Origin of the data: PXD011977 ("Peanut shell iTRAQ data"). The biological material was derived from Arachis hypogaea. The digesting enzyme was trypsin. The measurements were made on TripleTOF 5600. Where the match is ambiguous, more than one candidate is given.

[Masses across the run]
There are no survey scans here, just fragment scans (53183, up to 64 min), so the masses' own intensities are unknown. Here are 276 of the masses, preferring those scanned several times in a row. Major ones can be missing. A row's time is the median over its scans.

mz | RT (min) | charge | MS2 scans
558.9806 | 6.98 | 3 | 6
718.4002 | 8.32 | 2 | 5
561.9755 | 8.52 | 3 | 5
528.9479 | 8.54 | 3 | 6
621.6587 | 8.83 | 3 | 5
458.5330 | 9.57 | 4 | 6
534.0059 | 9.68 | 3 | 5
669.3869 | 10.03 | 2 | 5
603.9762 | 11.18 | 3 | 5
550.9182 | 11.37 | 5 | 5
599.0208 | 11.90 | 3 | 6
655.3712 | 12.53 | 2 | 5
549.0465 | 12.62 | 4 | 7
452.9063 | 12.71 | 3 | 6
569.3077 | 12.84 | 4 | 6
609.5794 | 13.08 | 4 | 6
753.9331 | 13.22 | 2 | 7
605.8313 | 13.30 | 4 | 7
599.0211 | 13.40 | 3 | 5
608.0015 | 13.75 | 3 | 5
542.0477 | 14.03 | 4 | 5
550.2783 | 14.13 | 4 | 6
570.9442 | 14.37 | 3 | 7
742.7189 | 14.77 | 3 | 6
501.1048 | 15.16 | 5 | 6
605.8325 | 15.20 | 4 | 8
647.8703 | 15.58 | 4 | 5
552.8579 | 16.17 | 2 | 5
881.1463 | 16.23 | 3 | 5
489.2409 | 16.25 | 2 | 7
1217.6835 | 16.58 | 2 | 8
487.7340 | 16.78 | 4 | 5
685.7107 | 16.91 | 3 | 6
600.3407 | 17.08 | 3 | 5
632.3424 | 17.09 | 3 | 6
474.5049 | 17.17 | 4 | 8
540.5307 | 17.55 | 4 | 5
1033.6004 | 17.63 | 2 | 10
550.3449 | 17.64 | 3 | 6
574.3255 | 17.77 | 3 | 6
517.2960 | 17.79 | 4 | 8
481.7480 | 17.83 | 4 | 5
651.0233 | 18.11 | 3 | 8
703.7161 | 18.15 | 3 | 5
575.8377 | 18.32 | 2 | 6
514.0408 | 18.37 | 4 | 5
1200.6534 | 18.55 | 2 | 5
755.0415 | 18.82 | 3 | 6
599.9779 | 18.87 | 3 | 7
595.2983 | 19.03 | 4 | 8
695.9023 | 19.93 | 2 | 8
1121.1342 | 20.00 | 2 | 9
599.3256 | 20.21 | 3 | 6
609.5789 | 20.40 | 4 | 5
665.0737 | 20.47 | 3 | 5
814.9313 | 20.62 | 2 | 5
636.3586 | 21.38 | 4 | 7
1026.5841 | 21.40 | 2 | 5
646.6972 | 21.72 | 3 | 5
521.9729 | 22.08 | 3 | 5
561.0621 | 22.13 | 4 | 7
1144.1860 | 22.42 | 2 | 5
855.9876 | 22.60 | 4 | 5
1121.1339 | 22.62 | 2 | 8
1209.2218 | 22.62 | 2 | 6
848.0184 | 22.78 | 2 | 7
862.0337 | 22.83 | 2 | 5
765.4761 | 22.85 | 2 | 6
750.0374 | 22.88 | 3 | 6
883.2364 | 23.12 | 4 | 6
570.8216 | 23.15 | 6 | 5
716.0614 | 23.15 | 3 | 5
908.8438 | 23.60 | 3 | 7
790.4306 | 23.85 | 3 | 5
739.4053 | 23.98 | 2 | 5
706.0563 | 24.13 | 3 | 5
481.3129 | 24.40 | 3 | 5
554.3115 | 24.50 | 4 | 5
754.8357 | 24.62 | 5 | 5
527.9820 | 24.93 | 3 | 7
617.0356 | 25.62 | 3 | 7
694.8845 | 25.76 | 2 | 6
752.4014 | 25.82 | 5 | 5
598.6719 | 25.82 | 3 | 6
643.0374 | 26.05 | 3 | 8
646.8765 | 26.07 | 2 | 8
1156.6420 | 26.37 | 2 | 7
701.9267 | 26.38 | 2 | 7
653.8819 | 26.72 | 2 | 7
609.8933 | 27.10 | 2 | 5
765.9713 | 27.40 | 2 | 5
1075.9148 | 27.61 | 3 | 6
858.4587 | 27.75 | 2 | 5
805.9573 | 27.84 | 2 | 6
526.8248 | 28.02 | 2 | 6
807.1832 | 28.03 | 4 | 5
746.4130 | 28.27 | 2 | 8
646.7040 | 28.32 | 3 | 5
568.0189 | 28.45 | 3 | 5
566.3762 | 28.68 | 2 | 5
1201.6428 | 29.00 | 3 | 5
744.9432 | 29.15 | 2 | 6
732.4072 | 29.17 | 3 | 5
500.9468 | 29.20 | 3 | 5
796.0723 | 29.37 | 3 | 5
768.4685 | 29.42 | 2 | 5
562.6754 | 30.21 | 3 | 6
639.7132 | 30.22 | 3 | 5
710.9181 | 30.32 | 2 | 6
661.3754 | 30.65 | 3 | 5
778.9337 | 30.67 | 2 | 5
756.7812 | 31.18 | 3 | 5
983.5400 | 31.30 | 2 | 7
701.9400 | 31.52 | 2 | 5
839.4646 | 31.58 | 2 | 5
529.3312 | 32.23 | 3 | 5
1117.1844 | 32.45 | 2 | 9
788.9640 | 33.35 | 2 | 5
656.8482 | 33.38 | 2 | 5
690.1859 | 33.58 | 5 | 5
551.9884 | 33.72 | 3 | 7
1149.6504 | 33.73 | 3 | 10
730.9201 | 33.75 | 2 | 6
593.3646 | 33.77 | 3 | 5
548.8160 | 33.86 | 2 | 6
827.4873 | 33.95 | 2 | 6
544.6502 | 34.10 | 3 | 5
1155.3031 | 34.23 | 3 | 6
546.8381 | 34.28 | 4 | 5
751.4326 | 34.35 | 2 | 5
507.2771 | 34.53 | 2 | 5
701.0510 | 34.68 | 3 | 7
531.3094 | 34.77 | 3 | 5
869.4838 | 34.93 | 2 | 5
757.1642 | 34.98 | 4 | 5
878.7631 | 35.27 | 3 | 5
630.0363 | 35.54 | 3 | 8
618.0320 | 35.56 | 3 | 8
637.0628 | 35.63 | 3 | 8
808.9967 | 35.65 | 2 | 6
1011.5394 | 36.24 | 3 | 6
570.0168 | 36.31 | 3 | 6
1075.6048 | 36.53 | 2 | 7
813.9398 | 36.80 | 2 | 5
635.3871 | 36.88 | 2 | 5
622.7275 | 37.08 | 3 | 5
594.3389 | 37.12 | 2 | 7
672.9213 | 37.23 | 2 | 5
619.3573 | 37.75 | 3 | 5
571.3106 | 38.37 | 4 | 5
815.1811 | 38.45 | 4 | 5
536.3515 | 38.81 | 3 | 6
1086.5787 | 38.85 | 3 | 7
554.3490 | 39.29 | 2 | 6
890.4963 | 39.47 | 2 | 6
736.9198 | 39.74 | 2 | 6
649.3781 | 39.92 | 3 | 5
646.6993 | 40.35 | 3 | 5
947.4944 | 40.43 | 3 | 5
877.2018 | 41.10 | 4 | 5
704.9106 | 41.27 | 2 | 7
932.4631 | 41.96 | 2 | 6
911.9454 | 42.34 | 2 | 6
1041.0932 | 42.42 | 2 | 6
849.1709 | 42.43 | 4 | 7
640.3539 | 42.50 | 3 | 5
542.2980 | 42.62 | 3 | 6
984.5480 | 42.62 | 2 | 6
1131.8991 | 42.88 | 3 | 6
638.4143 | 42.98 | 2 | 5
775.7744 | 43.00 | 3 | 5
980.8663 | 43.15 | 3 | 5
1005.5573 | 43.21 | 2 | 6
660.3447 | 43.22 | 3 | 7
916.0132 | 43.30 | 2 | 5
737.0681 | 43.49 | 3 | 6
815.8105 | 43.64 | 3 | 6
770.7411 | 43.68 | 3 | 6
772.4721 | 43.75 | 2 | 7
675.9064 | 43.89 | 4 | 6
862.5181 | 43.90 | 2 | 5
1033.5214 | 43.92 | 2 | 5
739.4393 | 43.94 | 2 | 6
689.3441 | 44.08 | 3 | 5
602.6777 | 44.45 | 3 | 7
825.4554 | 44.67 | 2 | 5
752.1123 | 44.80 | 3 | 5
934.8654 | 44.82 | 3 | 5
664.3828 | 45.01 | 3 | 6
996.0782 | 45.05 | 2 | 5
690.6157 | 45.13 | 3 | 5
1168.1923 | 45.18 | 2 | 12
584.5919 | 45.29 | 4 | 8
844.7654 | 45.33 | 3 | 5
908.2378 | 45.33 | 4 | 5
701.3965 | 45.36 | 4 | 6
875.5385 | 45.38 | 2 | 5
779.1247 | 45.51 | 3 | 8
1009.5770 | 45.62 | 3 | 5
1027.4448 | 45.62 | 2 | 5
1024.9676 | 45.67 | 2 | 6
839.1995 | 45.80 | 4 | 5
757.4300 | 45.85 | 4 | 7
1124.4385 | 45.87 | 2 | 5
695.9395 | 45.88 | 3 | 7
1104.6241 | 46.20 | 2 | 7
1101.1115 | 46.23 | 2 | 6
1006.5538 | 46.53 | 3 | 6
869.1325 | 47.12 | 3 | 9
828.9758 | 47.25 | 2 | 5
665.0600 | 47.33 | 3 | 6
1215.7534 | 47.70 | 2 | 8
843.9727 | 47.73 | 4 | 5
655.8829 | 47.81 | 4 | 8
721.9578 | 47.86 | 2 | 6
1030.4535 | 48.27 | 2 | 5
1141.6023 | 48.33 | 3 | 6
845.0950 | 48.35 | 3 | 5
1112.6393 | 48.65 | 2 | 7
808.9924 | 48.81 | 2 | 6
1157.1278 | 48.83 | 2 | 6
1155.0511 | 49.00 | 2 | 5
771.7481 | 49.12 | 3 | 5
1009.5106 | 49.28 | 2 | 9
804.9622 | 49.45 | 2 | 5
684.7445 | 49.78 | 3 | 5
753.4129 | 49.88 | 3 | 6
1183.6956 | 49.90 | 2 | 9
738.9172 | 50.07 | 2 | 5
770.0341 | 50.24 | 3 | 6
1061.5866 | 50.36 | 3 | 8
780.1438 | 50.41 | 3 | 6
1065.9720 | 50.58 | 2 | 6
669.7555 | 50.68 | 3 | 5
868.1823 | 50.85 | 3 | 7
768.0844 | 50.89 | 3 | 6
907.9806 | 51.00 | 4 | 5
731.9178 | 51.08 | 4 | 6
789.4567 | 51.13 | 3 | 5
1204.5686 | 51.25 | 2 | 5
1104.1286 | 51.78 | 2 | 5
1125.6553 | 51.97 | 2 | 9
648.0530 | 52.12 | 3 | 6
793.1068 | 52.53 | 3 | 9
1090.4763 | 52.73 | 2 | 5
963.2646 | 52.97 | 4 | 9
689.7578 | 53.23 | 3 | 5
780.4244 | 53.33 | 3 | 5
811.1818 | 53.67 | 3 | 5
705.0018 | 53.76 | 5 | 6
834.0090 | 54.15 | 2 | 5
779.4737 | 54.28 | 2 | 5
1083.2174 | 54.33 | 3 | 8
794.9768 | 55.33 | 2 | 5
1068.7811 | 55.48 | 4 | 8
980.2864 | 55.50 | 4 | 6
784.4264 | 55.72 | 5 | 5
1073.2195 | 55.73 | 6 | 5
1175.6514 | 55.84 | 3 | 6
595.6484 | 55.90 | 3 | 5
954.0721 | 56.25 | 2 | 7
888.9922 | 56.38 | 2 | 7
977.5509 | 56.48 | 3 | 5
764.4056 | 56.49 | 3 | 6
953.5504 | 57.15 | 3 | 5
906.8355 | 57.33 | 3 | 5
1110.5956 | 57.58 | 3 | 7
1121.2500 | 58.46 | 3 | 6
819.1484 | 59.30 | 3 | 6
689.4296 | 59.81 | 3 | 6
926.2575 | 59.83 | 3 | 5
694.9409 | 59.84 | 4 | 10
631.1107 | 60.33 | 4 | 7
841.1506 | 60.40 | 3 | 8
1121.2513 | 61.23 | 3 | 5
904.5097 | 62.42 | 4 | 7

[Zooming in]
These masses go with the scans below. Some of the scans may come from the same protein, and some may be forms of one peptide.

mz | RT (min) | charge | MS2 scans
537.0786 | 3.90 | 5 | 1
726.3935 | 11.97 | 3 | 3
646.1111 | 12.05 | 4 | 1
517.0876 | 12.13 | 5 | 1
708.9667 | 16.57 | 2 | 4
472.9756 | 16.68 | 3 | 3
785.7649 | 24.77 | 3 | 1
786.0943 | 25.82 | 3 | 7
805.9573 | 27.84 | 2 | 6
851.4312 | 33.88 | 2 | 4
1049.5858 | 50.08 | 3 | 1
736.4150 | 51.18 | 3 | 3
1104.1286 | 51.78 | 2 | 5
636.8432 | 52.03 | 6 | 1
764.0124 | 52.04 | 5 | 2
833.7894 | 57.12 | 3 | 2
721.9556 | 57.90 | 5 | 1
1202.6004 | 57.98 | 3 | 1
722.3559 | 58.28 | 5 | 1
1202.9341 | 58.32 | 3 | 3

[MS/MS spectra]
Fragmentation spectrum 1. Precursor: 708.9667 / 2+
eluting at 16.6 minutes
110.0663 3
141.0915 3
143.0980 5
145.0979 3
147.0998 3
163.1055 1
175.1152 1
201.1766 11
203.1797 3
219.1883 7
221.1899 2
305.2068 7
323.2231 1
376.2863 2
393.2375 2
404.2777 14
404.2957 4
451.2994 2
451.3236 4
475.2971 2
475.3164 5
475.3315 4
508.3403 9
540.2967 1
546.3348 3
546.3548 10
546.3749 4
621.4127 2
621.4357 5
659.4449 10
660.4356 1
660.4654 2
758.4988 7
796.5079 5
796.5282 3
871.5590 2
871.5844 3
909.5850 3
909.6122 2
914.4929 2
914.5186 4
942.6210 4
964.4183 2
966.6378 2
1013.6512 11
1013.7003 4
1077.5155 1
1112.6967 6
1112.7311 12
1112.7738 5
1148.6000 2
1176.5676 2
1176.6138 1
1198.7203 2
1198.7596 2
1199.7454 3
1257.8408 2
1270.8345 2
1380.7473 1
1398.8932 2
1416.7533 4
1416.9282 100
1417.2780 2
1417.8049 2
Fragment matches: 451.3236 -> y1 +K[iTRAQ8plex]; 508.3403 -> y2 +G; 621.4127 -> y3 +L; 871.5590 -> y5 +LH; 942.6210 -> y6 +A; 1013.6512 -> y7 +A; 404.2777 -> b1 +[iTRAQ8plex]-V; 475.3164 -> b2 +A; 546.3548 -> b3 +A; 659.4449 -> b4 +L; 796.5079 -> b5 +H; 909.5850 -> b6 +L; 376.2863 -> a1
Call: [iTRAQ8plex]-VAALHLGK[iTRAQ8plex] - 0.99
Source protein: Adenosylhomocysteinase (Ahy_B03g061767, A0A444ZRU7)

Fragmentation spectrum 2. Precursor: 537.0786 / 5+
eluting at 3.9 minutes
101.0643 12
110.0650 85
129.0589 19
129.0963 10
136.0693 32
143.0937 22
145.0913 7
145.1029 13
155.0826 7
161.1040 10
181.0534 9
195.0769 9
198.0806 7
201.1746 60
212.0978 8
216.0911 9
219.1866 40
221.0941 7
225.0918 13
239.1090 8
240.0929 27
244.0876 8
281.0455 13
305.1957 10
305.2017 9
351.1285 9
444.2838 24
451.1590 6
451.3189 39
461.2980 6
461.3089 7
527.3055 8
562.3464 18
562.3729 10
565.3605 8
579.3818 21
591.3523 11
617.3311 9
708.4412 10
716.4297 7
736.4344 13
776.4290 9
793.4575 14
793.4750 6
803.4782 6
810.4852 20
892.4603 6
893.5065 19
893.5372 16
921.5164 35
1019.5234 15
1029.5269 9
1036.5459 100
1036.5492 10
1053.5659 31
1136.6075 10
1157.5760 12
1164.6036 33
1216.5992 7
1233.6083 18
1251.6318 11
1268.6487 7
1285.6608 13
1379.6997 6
Fragment matches: 451.3189 -> y1 +K[iTRAQ8plex]; 579.3818 -> y2 +Q; 716.4297 -> y3 +H; 803.4782 -> y4 +S; 461.3089 -> b1 +[iTRAQ8plex]-R; 736.4344 -> b3 +FQ; 793.4575 -> b4 +G; 921.5164 -> b5 +Q; 1036.5492 -> b6 +D; 1164.6036 -> b7 +Q; 1251.6318 -> b8 +S; 1379.6997 -> b9 +Q; 562.3464 -> y2-NH3; 1029.5269 -> y6-NH3; 1157.5760 -> y7-NH3; 1285.6608 -> y8-NH3; 591.3523 -> b2-NH3; 776.4290 -> b4-NH3; 1019.5234 -> b6-NH3; 1233.6083 -> b8-H2O; 708.4412 -> a3; 1136.6075 -> a7
Call: [iTRAQ8plex]-RFQGQDQSQQQQDSHQK[iTRAQ8plex] - 0.99
Source protein: Cupin type-1 domain-containing protein (Ahy_B06g081740, A0A444YLX0)

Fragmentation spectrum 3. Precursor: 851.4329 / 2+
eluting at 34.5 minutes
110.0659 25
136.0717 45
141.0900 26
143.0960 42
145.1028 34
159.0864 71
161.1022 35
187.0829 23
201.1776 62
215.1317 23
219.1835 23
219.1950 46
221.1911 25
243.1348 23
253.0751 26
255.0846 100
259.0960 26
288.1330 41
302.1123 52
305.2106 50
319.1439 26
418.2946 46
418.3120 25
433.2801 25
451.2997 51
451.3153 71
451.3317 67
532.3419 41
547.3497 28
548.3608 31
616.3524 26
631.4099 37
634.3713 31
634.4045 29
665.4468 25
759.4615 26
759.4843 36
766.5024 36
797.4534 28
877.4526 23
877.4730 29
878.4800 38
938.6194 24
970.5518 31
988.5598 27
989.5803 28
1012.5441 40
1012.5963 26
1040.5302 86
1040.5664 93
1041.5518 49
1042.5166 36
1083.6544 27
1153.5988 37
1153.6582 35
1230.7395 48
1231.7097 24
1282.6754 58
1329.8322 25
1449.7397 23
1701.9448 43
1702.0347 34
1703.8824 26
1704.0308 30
Fragment matches: 319.1439 -> y2 +WN; 418.2946 -> b1 +[iTRAQ8plex]-I; 547.3497 -> b2 +E; 634.3713 -> b3 +S; 877.4526 -> b6 +EGG; 1040.5302 -> b7 +Y; 1153.5988 -> b8 +I; 302.1123 -> y2-NH3; 616.3524 -> b3-H2O; 305.2106 -> tag ion
Call: [iTRAQ8plex]-IESEGGYIETWN - 0.40; else [iTRAQ8plex]-LESEGGYIETWN - 0.40; else anything else - 0.20
Source protein: Cupin type-1 domain-containing protein (Ahy_B06g081740, A0A444YLX0)

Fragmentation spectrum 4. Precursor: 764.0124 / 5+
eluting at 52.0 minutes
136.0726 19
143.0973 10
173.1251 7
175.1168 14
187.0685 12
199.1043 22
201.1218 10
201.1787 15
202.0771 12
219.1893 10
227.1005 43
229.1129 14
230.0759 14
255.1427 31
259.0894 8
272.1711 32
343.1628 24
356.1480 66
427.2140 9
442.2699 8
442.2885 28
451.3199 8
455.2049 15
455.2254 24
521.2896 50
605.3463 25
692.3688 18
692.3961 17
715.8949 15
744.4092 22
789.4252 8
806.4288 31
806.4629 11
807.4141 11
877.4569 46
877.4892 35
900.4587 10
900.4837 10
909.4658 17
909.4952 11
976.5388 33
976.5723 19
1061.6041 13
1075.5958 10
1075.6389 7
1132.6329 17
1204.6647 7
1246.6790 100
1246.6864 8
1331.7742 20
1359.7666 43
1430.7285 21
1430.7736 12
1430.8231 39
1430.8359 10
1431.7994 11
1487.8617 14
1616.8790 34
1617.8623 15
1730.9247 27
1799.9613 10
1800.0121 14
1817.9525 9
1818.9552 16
Fragment matches: 175.1168 -> y1 +R; 272.1711 -> y2 +P; 442.2699 -> y4 +GL; 605.3463 -> y5 +Y; 692.3688 -> y6 +S; 806.4288 -> y7 +N; 877.4569 -> y8 +A; 976.5388 -> y9 +V; 1075.5958 -> y10 +V; 1430.7285 -> y13 +PEE; 521.2896 -> b2 +[iTRAQ8plex]-TD; 1061.6041 -> b7; 1132.6329 -> b8 +A; 1246.6790 -> b9 +N; 1359.7666 -> b10 +L; 1430.7736 -> b11 +A; 715.8949 -> b11²⁺; 744.4092 -> b12²⁺ +G; 1616.8790 -> b13 +E; 1730.9247 -> b14 +N; 1817.9525 -> b15 +S; 909.4658 -> b15²⁺; 255.1427 -> y2-NH3; 1799.9613 -> b15-H2O; 900.4587 -> b15-H2O²⁺; 1331.7742 -> a10; 343.1628 -> internal IDN; 356.1480 -> internal PEE; 1818.9552 -> b15 isotope
Call: [iTRAQ8plex]-TDSRPSIANLAGENSIIDNLPEEVVANSYGLPR - 0.99
Source protein: a variant or close relative of Cupin type-1 domain-containing protein (Ahy_B06g081740, A0A444YLX0)

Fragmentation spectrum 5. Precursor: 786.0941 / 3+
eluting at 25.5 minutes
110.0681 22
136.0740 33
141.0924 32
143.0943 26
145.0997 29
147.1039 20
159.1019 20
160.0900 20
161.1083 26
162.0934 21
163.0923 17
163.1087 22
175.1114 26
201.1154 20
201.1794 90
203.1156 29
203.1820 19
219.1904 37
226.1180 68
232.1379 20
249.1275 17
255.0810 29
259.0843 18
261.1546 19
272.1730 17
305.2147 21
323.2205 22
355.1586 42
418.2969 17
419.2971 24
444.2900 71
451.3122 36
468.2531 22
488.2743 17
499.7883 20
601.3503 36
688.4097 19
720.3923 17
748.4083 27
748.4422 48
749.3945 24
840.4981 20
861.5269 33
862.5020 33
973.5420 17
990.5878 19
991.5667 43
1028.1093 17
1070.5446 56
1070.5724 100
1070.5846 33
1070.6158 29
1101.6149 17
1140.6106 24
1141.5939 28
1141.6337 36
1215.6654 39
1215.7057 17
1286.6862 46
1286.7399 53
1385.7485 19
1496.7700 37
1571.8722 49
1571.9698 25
Fragment matches: 232.1379 -> y2 +GR; 601.3503 -> y5 +IQQ; 748.4083 -> y6 +F; 1215.6654 -> y10; 1286.6862 -> y11 +A; 1070.5446 -> b6; 1141.5939 -> b7 +A; 688.4097 -> b3-NH3; 136.0740 -> imm Y; 305.2147 -> tag ion
Call: [iTRAQ8plex]-RPFYSN[Deamidated]APQEIFIQQGR - 0.40; else anything else - 0.60
Source protein: Cupin type-1 domain-containing protein (Ahy_B06g081740, A0A444YLX0), if the peptide is right

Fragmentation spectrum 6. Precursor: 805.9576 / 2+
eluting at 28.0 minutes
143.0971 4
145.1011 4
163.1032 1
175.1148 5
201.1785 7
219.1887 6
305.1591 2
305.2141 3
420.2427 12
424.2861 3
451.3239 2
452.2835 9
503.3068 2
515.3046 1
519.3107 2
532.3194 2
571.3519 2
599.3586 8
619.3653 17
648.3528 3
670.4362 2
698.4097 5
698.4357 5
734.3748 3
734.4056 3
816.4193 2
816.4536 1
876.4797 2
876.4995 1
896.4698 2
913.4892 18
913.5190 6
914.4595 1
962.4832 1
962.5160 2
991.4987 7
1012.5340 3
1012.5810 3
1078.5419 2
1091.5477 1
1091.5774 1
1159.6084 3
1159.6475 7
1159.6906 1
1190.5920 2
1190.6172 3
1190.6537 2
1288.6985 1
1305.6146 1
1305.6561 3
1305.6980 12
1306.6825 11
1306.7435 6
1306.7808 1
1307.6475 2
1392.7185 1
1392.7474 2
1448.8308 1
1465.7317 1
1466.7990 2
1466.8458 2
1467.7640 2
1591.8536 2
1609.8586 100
Fragment matches: 816.4193 -> y7; 913.4892 -> y8 +P; 1012.5340 -> y9 +V; 1159.6084 -> y10 +F; 452.2835 -> b1 +[iTRAQ8plex]-F; 599.3586 -> b2 +F; 698.4097 -> b3 +V; 1305.6980 -> b9-H2O; 1306.6825 -> b9-NH3; 424.2861 -> a1; 571.3519 -> a2; 670.4362 -> a3; 305.2141 -> tag ion
Call: [iTRAQ8plex]-FFVPPSEQSLR - 0.45; else anything else - 0.55
Source protein: Cupin type-1 domain-containing protein (Ahy_B06g081740, A0A444YLX0), if the peptide is right

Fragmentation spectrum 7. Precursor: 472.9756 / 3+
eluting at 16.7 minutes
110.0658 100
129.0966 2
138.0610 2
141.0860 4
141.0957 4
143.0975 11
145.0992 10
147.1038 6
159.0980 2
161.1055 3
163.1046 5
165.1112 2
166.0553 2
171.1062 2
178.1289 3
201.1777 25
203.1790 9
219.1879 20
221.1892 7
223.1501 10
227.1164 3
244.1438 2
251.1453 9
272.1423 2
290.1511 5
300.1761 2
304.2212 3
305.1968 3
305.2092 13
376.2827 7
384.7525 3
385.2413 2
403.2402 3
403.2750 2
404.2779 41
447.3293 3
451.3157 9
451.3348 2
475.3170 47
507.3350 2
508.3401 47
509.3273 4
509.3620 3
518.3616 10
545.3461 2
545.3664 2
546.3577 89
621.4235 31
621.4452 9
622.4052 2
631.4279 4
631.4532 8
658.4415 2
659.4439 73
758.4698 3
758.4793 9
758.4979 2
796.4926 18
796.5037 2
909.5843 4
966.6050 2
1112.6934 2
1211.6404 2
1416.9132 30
Same neutral mass as scan 1, in a different charge state and at about the same time. Recurring here: scan 1's b2, b3, b4, b5, b6, y1, y2 and y3.
Fragment matches: 451.3157 -> y1 +K[iTRAQ8plex]; 508.3401 -> y2 +G; 621.4235 -> y3 +L; 758.4793 -> y4 +H; 404.2779 -> b1 +[iTRAQ8plex]-V; 475.3170 -> b2 +A; 546.3577 -> b3 +A; 659.4439 -> b4 +L; 796.5037 -> b5 +H; 909.5843 -> b6 +L; 966.6050 -> b7 +G; 376.2827 -> a1; 447.3293 -> a2; 518.3616 -> a3; 1416.9132 -> p
Call: [iTRAQ8plex]-VAALHLGK[iTRAQ8plex] - 0.99
Source protein: Adenosylhomocysteinase (Ahy_B03g061767, A0A444ZRU7)

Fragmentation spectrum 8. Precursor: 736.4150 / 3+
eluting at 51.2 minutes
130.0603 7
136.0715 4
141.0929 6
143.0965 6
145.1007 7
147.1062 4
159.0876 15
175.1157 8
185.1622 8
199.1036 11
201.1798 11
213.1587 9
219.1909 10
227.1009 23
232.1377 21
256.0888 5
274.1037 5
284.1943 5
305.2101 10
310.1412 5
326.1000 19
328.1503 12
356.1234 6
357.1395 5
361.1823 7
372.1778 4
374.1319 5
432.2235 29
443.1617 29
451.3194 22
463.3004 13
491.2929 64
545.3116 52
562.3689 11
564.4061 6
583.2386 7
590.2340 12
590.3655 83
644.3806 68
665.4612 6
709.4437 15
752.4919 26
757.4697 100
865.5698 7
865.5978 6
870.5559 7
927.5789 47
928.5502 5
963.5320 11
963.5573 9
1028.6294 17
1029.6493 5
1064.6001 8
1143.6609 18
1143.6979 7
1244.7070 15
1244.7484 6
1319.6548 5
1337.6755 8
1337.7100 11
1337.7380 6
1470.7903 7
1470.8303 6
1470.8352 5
Fragment matches: 175.1157 -> y1 +R; 232.1377 -> y2 +G; 361.1823 -> y3 +E; 432.2235 -> y4 +A; 545.3116 -> y5 +L; 644.3806 -> y6 +V; 757.4697 -> y7 +I; 870.5559 -> y8 +I; 927.5789 -> y9 +G; 1028.6294 -> y10 +T; 1143.6609 -> y11 +N[Deamidated]; 1244.7070 -> y12 +T; 1470.7903 -> y14 +PE; 491.2929 -> b1 +[iTRAQ8plex]-W; 590.3655 -> b2 +V; 963.5320 -> b5 +FPE; 1064.6001 -> b6 +T; 1337.6755 -> b9 +N[Deamidated]TG; 1319.6548 -> b9-H2O; 463.3004 -> a1; 562.3689 -> a2; 709.4437 -> a3; 274.1037 -> internal N[Deamidated]TG; 310.1412 -> internal PET-H2O; 328.1503 -> internal PET
Call: [iTRAQ8plex]-WVFPETN[Deamidated]TGIIVLAEGR - 0.98
Source protein: Adenosylhomocysteinase (Ahy_B03g061767, A0A444ZRU7)

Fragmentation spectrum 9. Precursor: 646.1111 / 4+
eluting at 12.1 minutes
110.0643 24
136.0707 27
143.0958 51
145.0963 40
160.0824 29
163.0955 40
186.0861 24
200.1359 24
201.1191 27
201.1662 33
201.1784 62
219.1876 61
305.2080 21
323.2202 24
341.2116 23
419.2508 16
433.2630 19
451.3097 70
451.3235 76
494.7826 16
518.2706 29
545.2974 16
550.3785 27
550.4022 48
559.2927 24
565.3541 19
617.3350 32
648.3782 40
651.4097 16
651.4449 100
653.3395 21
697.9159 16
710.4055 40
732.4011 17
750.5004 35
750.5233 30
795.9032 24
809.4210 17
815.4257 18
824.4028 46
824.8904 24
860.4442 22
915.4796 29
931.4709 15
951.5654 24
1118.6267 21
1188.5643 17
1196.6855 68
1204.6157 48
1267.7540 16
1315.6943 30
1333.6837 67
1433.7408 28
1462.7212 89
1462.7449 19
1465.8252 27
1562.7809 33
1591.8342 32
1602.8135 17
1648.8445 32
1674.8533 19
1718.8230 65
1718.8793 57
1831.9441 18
Fragment matches: 451.3235 -> y1 +K[iTRAQ8plex]; 550.3785 -> y2 +V; 651.4449 -> y3 +T; 750.5004 -> y4 +V; 419.2508 -> b1 +[iTRAQ8plex]-N; 494.7826 -> b6²⁺; 559.2927 -> b7²⁺ +E; 1204.6157 -> b8 +S; 1333.6837 -> b9 +E; 1462.7212 -> b10 +E; 795.9032 -> b11²⁺ +Q; 824.4028 -> b12²⁺ +G; 1718.8230 -> b13 +A; 1831.9441 -> b14 +I
Call: [iTRAQ8plex]-NLRGENESEEQGAIVTVK[iTRAQ8plex] - 0.99
Source protein: a variant or close relative of Cupin type-1 domain-containing protein (Ahy_B06g081740, A0A444YLX0)

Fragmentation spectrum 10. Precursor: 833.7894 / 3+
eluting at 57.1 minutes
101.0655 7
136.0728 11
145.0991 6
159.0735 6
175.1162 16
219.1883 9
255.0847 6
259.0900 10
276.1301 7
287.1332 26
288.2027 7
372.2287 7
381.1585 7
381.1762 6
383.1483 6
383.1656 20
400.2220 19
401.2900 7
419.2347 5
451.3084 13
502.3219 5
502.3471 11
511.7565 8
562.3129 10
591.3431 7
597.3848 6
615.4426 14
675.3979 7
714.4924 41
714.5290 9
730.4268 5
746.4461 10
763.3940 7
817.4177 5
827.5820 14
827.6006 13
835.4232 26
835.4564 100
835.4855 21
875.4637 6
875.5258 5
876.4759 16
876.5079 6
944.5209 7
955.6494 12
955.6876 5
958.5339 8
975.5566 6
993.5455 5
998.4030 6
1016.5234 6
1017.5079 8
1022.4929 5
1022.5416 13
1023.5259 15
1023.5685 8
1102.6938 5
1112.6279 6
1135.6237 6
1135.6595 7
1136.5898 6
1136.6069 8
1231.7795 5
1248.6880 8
Fragment matches: 175.1162 -> y1 +R; 288.2027 -> y2 +I; 401.2900 -> y3 +I; 714.4924 -> y6 +VLT; 827.5820 -> y7 +I; 1102.6938 -> y9 +FQ; 944.5209 -> y17²⁺; 159.0735 -> b2 +TG; 287.1332 -> b3 +Q; 400.2220 -> b4 +L; 381.1762 -> internal PDPA
Call: TGQLPDPASTDNAEFQIVLTIIR - 0.90
Source protein: Adenosylhomocysteinase (Ahy_B03g061767, A0A444ZRU7)

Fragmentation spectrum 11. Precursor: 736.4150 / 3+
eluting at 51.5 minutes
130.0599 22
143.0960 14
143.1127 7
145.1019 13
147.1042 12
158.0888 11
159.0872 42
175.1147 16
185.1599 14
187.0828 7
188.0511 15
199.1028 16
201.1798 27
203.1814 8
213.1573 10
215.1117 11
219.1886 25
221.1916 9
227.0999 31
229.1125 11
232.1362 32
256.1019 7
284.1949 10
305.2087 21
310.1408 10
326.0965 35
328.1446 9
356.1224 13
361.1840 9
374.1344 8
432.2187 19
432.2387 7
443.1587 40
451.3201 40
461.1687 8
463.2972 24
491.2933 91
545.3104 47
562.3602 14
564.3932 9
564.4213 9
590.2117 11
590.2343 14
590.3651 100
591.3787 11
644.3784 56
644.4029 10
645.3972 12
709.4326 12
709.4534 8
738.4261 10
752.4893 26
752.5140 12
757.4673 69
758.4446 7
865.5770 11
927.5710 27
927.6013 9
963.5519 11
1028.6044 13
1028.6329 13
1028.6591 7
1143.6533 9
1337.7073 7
Same precursor as scan 8 and at about the same time. Shared peaks include scan 8's y2, y3, y4, y5, y6, y7, y9 and y11.
Fragment matches: 232.1362 -> y2 +GR; 361.1840 -> y3 +E; 432.2187 -> y4 +A; 545.3104 -> y5 +L; 644.3784 -> y6 +V; 757.4673 -> y7 +I; 927.5710 -> y9 +GI; 1028.6044 -> y10 +T; 1143.6533 -> y11 +N[Deamidated]; 491.2933 -> b1 +[iTRAQ8plex]-W; 590.3651 -> b2 +V; 215.1117 -> y2-NH3; 463.2972 -> a1; 562.3602 -> a2; 709.4326 -> a3
Call: [iTRAQ8plex]-WVFPETN[Deamidated]TGIIVLAEGR - 0.85; else [iTRAQ8plex]-WVFPETNTGIIVLAEGR selected as M+1 - 0.10
Source protein: Adenosylhomocysteinase (Ahy_B03g061767, A0A444ZRU7)

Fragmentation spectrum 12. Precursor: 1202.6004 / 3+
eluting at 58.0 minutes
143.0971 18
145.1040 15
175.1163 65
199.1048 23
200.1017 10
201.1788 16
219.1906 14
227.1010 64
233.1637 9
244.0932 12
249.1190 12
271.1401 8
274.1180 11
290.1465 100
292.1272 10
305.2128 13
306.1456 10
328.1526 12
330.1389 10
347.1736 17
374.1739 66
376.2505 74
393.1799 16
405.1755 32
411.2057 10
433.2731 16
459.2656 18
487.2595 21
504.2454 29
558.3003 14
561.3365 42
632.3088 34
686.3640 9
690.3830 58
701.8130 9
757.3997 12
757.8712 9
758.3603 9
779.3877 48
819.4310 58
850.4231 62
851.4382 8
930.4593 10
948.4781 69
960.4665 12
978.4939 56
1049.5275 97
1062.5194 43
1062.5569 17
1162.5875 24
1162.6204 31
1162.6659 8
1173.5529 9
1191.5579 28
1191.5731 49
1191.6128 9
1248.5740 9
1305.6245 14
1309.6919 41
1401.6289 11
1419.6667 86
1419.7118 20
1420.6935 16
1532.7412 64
Fragment matches: 175.1163 -> y1 +R; 290.1465 -> y2 +D; 405.1755 -> y3 +D; 504.2454 -> y4 +V; 632.3088 -> y5 +Q; 779.3877 -> y6 +F; 850.4231 -> y7 +A; 1049.5275 -> y9 +AQ; 1162.5875 -> y10 +L; 376.2505 -> b1 +[iTRAQ8plex]-A; 433.2731 -> b2 +G; 561.3365 -> b3 +Q; 690.3830 -> b4 +E; 960.4665 -> y8-H2O; 1420.6935 -> y12-H2O; 930.4593 -> b6-NH3; 1173.5529 -> b8-NH3; 1401.6289 -> b11-NH3; 244.0932 -> internal EGG; 271.1401 -> internal AQA; 306.1456 -> internal GFT; 328.1526 -> internal TPE; 347.1736 -> internal QAF; 374.1739 -> internal PEF; 393.1799 -> internal SGFT; 487.2595 -> internal PEFL; 305.2128 -> tag ion
Call: [iTRAQ8plex]-AGQEQENEGGNIFSGFTPEFLAQAFQVDDR - 0.90
Source protein: Cupin type-1 domain-containing protein (Ahy_B06g081740, A0A444YLX0)

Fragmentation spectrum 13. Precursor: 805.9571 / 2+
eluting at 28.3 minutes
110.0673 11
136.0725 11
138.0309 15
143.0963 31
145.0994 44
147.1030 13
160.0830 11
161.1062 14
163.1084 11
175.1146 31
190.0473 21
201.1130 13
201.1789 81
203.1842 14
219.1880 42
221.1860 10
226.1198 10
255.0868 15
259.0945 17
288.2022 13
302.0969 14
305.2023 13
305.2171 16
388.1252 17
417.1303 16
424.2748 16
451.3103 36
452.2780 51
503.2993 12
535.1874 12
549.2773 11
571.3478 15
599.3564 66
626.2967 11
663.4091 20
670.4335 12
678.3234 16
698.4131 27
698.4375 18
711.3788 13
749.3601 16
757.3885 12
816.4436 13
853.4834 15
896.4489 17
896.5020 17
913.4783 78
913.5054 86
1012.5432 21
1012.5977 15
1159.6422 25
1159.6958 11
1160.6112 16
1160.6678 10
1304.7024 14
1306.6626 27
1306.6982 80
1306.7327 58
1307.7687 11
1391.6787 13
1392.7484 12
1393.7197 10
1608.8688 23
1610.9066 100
Fragment matches: 288.2022 -> y2 +LR; 503.2993 -> y4 +QS; 913.4783 -> y8; 1012.5432 -> y9 +V; 452.2780 -> b1 +[iTRAQ8plex]-F; 599.3564 -> b2 +F; 698.4131 -> b3 +V; 896.4489 -> y8-NH3; 1306.6626 -> b9-NH3; 571.3478 -> a2; 670.4335 -> a3
Call: [iTRAQ8plex]-FFVPPSEQSLR - 0.65; else anything else - 0.35
Source protein: Cupin type-1 domain-containing protein (Ahy_B06g081740, A0A444YLX0), if the peptide is right

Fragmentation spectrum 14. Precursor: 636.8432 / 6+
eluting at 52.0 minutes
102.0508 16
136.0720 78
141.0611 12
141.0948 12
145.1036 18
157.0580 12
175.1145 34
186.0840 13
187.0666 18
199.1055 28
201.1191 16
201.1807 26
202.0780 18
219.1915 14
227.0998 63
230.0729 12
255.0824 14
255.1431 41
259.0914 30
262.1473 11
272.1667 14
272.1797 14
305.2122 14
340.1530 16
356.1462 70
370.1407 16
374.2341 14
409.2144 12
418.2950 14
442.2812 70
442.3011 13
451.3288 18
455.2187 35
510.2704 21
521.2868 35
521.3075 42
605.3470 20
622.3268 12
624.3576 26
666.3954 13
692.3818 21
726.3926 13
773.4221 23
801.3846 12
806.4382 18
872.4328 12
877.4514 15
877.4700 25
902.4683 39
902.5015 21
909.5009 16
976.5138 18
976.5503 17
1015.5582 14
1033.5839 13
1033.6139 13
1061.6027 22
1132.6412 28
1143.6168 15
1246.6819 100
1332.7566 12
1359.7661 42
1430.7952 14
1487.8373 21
The same neutral mass as scan 4, at another charge and at about the same time. The peaks in common include scan 4's b10, b11, y2, y4, y5, y6, y7 and y8.
Fragment matches: 272.1667 -> y2 +PR; 442.2812 -> y4 +GL; 605.3470 -> y5 +Y; 692.3818 -> y6 +S; 806.4382 -> y7 +N; 877.4514 -> y8 +A; 976.5138 -> y9 +V; 521.2868 -> b2 +[iTRAQ8plex]-TD; 1061.6027 -> b7; 1132.6412 -> b8 +A; 1246.6819 -> b9 +N; 1359.7661 -> b10 +L; 1430.7952 -> b11 +A; 1487.8373 -> b12 +G; 255.1431 -> y2-NH3; 356.1462 -> internal PEE; 455.2187 -> internal PEEV
Call: [iTRAQ8plex]-TDSRPSIANLAGENSIIDNLPEEVVANSYGLPR - 0.90
Source protein: a variant or close relative of Cupin type-1 domain-containing protein (Ahy_B06g081740, A0A444YLX0)

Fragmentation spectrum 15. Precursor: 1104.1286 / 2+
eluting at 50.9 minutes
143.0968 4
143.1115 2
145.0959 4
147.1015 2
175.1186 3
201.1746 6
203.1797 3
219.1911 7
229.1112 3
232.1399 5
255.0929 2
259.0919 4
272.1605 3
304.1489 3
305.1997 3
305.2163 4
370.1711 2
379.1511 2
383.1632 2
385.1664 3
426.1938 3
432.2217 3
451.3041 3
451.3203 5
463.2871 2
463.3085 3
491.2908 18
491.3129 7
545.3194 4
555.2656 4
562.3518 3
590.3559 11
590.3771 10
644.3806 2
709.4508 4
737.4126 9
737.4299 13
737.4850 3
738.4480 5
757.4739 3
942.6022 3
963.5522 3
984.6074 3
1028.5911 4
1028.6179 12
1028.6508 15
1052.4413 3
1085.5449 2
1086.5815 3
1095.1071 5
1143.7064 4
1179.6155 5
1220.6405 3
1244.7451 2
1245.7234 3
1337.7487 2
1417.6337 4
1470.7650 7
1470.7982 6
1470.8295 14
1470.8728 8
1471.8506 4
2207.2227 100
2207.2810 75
The same neutral mass as scan 8, in a different charge state and at about the same time. The peaks in common include that scan's b1, b2, y1, y2, y4, y6, y10 and y14.
Fragment matches: 175.1186 -> y1 +R; 232.1399 -> y2 +G; 432.2217 -> y4 +AE; 644.3806 -> y6 +VL; 1028.6179 -> y10; 1470.7650 -> y14; 491.2908 -> b1 +[iTRAQ8plex]-W; 590.3559 -> b2 +V; 737.4299 -> b3 +F; 1179.6155 -> b7; 1095.1071 -> p-H2O²⁺
Call: [iTRAQ8plex]-WVFPETN[Deamidated]TGIIVLAEGR - 0.95
Source protein: Adenosylhomocysteinase (Ahy_B03g061767, A0A444ZRU7)

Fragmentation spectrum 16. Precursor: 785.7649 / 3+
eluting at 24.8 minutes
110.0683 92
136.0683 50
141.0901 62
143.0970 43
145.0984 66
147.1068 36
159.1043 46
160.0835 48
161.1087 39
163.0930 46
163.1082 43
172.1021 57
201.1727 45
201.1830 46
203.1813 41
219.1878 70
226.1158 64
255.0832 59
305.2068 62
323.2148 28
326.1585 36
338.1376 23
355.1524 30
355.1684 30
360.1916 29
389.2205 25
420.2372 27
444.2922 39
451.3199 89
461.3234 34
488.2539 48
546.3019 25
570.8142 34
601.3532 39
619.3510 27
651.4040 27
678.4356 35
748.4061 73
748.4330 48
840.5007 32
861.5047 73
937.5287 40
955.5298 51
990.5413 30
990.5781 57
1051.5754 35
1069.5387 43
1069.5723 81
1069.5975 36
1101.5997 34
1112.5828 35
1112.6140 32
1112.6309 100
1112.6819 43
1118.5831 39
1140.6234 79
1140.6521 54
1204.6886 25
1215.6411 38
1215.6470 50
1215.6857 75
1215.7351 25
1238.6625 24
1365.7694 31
Fragment matches: 488.2539 -> y4; 601.3532 -> y5 +I; 748.4061 -> y6 +F; 861.5047 -> y7 +I; 990.5413 -> y8 +E; 1118.5831 -> y9 +Q; 1215.6470 -> y10 +P; 955.5298 -> b5; 1069.5723 -> b6 +N; 1140.6234 -> b7 +A; 570.8142 -> b7²⁺; 937.5287 -> b5-H2O; 1051.5754 -> b6-H2O; 1112.6140 -> a7; 389.2205 -> internal FIQ
Call: [iTRAQ8plex]-RPFYSNAPQEIFIQQGR - 0.99
Source protein: Cupin type-1 domain-containing protein (Ahy_B06g081740, A0A444YLX0)

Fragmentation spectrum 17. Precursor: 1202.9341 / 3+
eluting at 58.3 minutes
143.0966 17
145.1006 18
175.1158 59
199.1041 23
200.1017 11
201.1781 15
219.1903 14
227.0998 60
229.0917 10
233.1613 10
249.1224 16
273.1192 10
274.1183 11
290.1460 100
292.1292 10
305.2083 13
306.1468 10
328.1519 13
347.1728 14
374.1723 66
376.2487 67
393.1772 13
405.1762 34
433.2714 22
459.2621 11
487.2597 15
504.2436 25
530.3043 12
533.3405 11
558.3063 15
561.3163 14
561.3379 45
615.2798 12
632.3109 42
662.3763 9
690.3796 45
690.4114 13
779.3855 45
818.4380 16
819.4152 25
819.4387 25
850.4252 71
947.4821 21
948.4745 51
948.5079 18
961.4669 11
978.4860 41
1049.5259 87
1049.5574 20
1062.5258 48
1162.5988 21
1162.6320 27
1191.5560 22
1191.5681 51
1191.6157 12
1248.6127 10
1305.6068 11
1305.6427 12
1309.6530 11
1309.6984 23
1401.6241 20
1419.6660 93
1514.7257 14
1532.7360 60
Fragment matches: 175.1158 -> y1 +R; 290.1460 -> y2 +D; 405.1762 -> y3 +D; 504.2436 -> y4 +V; 632.3109 -> y5 +Q; 779.3855 -> y6 +F; 850.4252 -> y7 +A; 978.4860 -> y8 +Q; 1049.5259 -> y9 +A; 1162.5988 -> y10 +L; 1309.6530 -> y11 +F; 376.2487 -> b1 +[iTRAQ8plex]-A; 433.2714 -> b2 +G; 561.3379 -> b3 +Q; 690.3796 -> b4 +E; 819.4152 -> b5 +E; 948.4745 -> b6 +E; 1062.5258 -> b7 +N; 1191.5560 -> b8 +E; 1305.6068 -> b10 +GG; 1419.6660 -> b11 +N; 1532.7360 -> b12 +I; 273.1192 -> y2-NH3; 615.2798 -> y5-NH3; 1401.6241 -> b11-H2O; 1514.7257 -> b12-H2O; 533.3405 -> a3; 292.1292 -> internal FSG; 306.1468 -> internal GFT; 328.1519 -> internal TPE; 347.1728 -> internal QAF; 374.1723 -> internal PEF; 487.2597 -> internal PEFL
Call: [iTRAQ8plex]-AGQEEENEGGNIFSGFTPEFLAQAFQVDDR - 0.99
Source protein: Cupin type-1 domain-containing protein (Ahy_B06g081740, A0A444YLX0) (or a close relative)

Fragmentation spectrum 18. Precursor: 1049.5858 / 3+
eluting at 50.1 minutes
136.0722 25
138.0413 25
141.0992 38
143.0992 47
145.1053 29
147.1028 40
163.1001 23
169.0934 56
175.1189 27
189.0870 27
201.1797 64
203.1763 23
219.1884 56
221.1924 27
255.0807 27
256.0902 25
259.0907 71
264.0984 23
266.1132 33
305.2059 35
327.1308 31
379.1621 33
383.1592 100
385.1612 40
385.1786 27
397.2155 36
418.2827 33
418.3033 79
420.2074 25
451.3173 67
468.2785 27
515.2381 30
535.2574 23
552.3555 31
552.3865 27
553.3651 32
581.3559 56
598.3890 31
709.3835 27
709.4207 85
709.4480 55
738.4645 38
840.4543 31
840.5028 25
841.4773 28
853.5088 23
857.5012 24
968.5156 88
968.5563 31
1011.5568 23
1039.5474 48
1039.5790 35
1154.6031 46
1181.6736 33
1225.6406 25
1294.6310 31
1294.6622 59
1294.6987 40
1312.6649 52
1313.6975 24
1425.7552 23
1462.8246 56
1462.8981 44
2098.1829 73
Fragment matches: 451.3173 -> y1 +K[iTRAQ8plex]; 552.3555 -> y2 +T; 738.4645 -> y4 +SV; 853.5088 -> y5 +D; 968.5563 -> y15²⁺; 418.3033 -> b1 +[iTRAQ8plex]-L; 581.3559 -> b2 +Y; 709.4207 -> b3 +Q; 840.4543 -> b4 +M; 968.5156 -> b5 +Q; 1039.5474 -> b6 +A; 1154.6031 -> b7 +N[Deamidated]; 1312.6649 -> b9 +GT; 1425.7552 -> b10 +L; 1294.6310 -> b9-H2O; 553.3651 -> a2; 1011.5568 -> a6
Call: [iTRAQ8plex]-LYQMQAN[Deamidated]GTLLFPAINVNDSVTK[iTRAQ8plex] - 0.90
Source protein: Adenosylhomocysteinase (Ahy_B03g061767, A0A444ZRU7)

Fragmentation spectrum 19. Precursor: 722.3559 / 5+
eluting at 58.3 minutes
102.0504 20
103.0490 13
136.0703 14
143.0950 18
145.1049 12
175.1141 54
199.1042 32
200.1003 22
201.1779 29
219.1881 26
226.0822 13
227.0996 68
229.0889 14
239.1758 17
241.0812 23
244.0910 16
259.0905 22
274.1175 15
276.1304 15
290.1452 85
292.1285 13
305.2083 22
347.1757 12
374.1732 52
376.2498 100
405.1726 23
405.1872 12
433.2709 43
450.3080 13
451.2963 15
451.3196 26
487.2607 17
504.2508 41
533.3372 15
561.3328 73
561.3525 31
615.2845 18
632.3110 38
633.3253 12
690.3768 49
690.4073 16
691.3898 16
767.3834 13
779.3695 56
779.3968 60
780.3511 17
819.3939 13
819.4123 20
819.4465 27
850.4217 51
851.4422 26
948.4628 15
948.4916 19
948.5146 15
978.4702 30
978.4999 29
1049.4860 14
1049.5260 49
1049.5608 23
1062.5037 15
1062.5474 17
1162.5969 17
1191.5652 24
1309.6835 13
Fragment matches: 290.1452 -> y2 +DR; 405.1726 -> y3 +D; 504.2508 -> y4 +V; 632.3110 -> y5 +Q; 779.3695 -> y6 +F; 850.4217 -> y7 +A; 978.4702 -> y8 +Q; 1049.4860 -> y9 +A; 1162.5969 -> y10 +L; 1309.6835 -> y11 +F; 376.2498 -> b1 +[iTRAQ8plex]-A; 433.2709 -> b2 +G; 561.3328 -> b3 +Q; 690.3768 -> b4 +E; 819.4123 -> b5 +E; 948.4628 -> b6 +E; 1062.5037 -> b7 +N; 1191.5652 -> b8 +E; 615.2845 -> y5-NH3; 533.3372 -> a3; 274.1175 -> internal FSG-H2O; 292.1285 -> internal FSG; 347.1757 -> internal QAF; 374.1732 -> internal PEF; 487.2607 -> internal PEFL
Call: [iTRAQ8plex]-AGQEEENEGGNIFSGFTPEFLAQAFQVDDR selected as M+1 - 0.80; else [iTRAQ8plex]-AGQEEENEGGN[Deamidated]IFSGFTPEFLAQAFQVDDR - 0.20
Source protein: Cupin type-1 domain-containing protein (Ahy_B06g081740, A0A444YLX0) (or a close relative)

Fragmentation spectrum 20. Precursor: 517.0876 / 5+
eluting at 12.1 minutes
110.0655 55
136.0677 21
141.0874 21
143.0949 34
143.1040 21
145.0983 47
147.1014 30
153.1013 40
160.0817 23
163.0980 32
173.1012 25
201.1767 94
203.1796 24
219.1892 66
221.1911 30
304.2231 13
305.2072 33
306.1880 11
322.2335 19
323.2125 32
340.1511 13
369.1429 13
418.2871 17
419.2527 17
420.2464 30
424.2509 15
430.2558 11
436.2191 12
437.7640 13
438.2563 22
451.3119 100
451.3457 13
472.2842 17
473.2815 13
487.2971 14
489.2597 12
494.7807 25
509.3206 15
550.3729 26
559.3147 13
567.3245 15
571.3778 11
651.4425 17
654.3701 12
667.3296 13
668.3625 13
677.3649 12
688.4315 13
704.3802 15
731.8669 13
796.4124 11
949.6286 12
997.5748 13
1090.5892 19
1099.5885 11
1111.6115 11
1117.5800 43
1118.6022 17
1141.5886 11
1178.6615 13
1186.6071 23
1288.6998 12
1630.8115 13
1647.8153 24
Same neutral mass as scan 9, at another charge and at about the same time. Recurring here: that scan's b1, b6²⁺, y1 and y3.
Fragment matches: 451.3119 -> y1 +K[iTRAQ8plex]; 651.4425 -> y3 +TV; 419.2527 -> b1 +[iTRAQ8plex]-N; 688.4315 -> b3 +LR; 437.7640 -> b5²⁺ +GE; 494.7807 -> b6²⁺ +N; 1117.5800 -> b7 +E; 667.3296 -> b9²⁺ +SE; 731.8669 -> b10²⁺ +E; 1647.8153 -> b12 +QG; 1099.5885 -> b7-H2O; 1186.6071 -> b8-H2O
Call: [iTRAQ8plex]-NLRGENESEEQGAIVTVK[iTRAQ8plex] - 0.99
Source protein: a variant or close relative of Cupin type-1 domain-containing protein (Ahy_B06g081740, A0A444YLX0)

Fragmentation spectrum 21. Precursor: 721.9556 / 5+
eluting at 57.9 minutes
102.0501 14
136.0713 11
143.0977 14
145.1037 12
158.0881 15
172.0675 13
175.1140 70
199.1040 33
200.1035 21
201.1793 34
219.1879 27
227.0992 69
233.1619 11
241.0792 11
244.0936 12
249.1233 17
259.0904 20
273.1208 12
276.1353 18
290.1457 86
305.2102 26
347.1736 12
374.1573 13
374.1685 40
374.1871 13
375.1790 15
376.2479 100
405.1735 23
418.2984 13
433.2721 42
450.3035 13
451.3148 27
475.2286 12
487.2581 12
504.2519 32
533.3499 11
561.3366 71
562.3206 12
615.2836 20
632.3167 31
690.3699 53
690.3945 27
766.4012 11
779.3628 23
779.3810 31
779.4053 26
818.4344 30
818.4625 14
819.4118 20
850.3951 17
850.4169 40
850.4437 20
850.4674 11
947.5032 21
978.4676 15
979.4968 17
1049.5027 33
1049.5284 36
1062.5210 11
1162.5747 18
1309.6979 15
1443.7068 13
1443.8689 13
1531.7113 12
Same neutral mass as scan 12, at another charge and at about the same time. Shared peaks include that scan's b1, b2, b3, b4, y2, y3 and y10.
Fragment matches: 290.1457 -> y2 +DR; 405.1735 -> y3 +D; 779.3628 -> y6 +FQV; 850.3951 -> y7 +A; 978.4676 -> y8 +Q; 1049.5027 -> y9 +A; 1162.5747 -> y10 +L; 376.2479 -> b1 +[iTRAQ8plex]-A; 433.2721 -> b2 +G; 561.3366 -> b3 +Q; 690.3699 -> b4 +E; 818.4344 -> b5 +Q; 1531.7113 -> b12; 273.1208 -> y2-NH3; 615.2836 -> y5-NH3; 244.0936 -> internal EGG; 347.1736 -> internal QAF; 374.1685 -> internal PEF; 475.2286 -> internal QAFQ; 487.2581 -> internal PEFL; 305.2102 -> tag ion
Call: [iTRAQ8plex]-AGQEQENEGGNIFSGFTPEFLAQAFQVDDR - 0.90
Source protein: Cupin type-1 domain-containing protein (Ahy_B06g081740, A0A444YLX0)

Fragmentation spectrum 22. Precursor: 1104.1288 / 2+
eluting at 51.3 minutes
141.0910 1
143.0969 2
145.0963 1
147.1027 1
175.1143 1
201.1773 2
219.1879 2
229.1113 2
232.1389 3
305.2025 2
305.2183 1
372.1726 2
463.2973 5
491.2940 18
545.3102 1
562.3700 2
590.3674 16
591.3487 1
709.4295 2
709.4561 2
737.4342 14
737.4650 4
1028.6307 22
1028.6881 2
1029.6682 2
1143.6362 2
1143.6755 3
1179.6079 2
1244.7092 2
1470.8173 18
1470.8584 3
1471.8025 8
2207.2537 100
Same precursor as scan 15 and at about the same time. Shared peaks include scan 15's b1, b2, b3, b7, y2 and y10.
Fragment matches: 232.1389 -> y2 +GR; 545.3102 -> y5 +LAE; 1028.6307 -> y10; 1143.6362 -> y11 +N[Deamidated]; 1244.7092 -> y12 +T; 1470.8173 -> y14 +PE; 491.2940 -> b1 +[iTRAQ8plex]-W; 590.3674 -> b2 +V; 737.4342 -> b3 +F; 1179.6079 -> b7; 463.2973 -> a1; 562.3700 -> a2; 709.4295 -> a3
Call: [iTRAQ8plex]-WVFPETN[Deamidated]TGIIVLAEGR - 0.99
Source protein: Adenosylhomocysteinase (Ahy_B03g061767, A0A444ZRU7)

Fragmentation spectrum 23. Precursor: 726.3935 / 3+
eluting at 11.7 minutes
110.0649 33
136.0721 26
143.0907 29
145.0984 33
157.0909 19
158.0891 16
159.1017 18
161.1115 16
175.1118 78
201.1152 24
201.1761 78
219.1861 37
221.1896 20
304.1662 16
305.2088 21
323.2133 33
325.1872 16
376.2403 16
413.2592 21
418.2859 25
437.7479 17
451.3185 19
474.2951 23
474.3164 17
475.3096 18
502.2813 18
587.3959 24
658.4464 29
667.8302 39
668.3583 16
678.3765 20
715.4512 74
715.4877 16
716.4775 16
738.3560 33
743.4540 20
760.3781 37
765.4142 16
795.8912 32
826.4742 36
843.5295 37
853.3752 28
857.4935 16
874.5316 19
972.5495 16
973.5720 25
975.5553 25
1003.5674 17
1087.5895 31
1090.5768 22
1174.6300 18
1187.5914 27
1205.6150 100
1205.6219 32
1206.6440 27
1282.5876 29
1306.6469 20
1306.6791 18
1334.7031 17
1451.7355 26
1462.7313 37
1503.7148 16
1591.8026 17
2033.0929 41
Fragment matches: 474.2951 -> y4; 587.3959 -> y5 +I; 715.4512 -> y7 +GA; 972.5495 -> y9 +EQ; 1087.5895 -> y10 +D; 1174.6300 -> y11 +S; 437.7479 -> b5²⁺; 1003.5674 -> b6 +E; 502.2813 -> b6²⁺; 1090.5768 -> b7 +S; 1205.6150 -> b8 +D; 667.8302 -> b9²⁺ +E; 1462.7313 -> b10 +Q; 760.3781 -> b11²⁺ +G; 795.8912 -> b12²⁺ +A; 826.4742 -> y8-NH3; 413.2592 -> y8-H2O²⁺; 743.4540 -> b4-NH3; 857.4935 -> b5-NH3; 1187.5914 -> b8-H2O; 975.5553 -> a6
Call: [iTRAQ8plex]-LRGENESDEQGAIVTVR - 0.99
Source protein: Cupin type-1 domain-containing protein (Ahy_B06g081740, A0A444YLX0)

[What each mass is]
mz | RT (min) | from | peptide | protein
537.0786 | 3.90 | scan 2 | [iTRAQ8plex]-RFQGQDQSQQQQDSHQK[iTRAQ8plex] | Cupin type-1 domain-containing protein (A0A444YLX0)
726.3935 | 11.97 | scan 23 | [iTRAQ8plex]-LRGENESDEQGAIVTVR | Cupin type-1 domain-containing protein (A0A444YLX0)
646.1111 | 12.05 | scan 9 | [iTRAQ8plex]-NLRGENESEEQGAIVTVK[iTRAQ8plex] | a variant or close relative of Cupin type-1 domain-containing protein (A0A444YLX0)
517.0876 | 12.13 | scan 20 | [iTRAQ8plex]-NLRGENESEEQGAIVTVK[iTRAQ8plex] | a variant or close relative of Cupin type-1 domain-containing protein (A0A444YLX0)
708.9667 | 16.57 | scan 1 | [iTRAQ8plex]-VAALHLGK[iTRAQ8plex] | Adenosylhomocysteinase (A0A444ZRU7)
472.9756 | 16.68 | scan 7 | [iTRAQ8plex]-VAALHLGK[iTRAQ8plex] | Adenosylhomocysteinase (A0A444ZRU7)
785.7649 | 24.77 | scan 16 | [iTRAQ8plex]-RPFYSNAPQEIFIQQGR | Cupin type-1 domain-containing protein (A0A444YLX0)
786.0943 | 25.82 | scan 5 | [iTRAQ8plex]-RPFYSN[Deamidated]APQEIFIQQGR (only a guess) | Cupin type-1 domain-containing protein (A0A444YLX0), if the peptide is right
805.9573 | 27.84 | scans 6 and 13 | [iTRAQ8plex]-FFVPPSEQSLR (uncertain) | Cupin type-1 domain-containing protein (A0A444YLX0), if the peptide is right
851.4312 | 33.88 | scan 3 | [iTRAQ8plex]-IESEGGYIETWN (I or L uncertain) | Cupin type-1 domain-containing protein (A0A444YLX0)
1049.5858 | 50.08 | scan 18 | [iTRAQ8plex]-LYQMQAN[Deamidated]GTLLFPAINVNDSVTK[iTRAQ8plex] | Adenosylhomocysteinase (A0A444ZRU7)
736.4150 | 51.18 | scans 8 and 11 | [iTRAQ8plex]-WVFPETN[Deamidated]TGIIVLAEGR | Adenosylhomocysteinase (A0A444ZRU7)
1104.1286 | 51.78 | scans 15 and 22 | [iTRAQ8plex]-WVFPETN[Deamidated]TGIIVLAEGR | Adenosylhomocysteinase (A0A444ZRU7)
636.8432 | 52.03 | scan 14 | [iTRAQ8plex]-TDSRPSIANLAGENSIIDNLPEEVVANSYGLPR | a variant or close relative of Cupin type-1 domain-containing protein (A0A444YLX0)
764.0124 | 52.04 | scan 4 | [iTRAQ8plex]-TDSRPSIANLAGENSIIDNLPEEVVANSYGLPR | a variant or close relative of Cupin type-1 domain-containing protein (A0A444YLX0)
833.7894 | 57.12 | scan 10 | TGQLPDPASTDNAEFQIVLTIIR | Adenosylhomocysteinase (A0A444ZRU7)
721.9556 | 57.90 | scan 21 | [iTRAQ8plex]-AGQEQENEGGNIFSGFTPEFLAQAFQVDDR | Cupin type-1 domain-containing protein (A0A444YLX0)
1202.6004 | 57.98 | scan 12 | [iTRAQ8plex]-AGQEQENEGGNIFSGFTPEFLAQAFQVDDR | Cupin type-1 domain-containing protein (A0A444YLX0)
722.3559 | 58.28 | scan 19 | [iTRAQ8plex]-AGQEEENEGGNIFSGFTPEFLAQAFQVDDR selected as M+1 (uncertain) | Cupin type-1 domain-containing protein (A0A444YLX0) (or a close relative)
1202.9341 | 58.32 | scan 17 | [iTRAQ8plex]-AGQEEENEGGNIFSGFTPEFLAQAFQVDDR | Cupin type-1 domain-containing protein (A0A444YLX0) (or a close relative)

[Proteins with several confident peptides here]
- Scans 1, 7, 8, 10, 11, 15, 18 and 22: 4 peptides of Adenosylhomocysteinase (Ahy_B03g061767, A0A444ZRU7). These scans cover residues 160-182, 213-235, 378-394 and 447-454 of its 485 residues.
- Scans 2, 3, 4, 9, 12, 14, 16, 17, 19, 20, 21 and 23: 8 peptides of Cupin type-1 domain-containing protein (Ahy_B06g081740, A0A444YLX0) or of its close relatives. Scans 5, 6 and 13 may belong here too.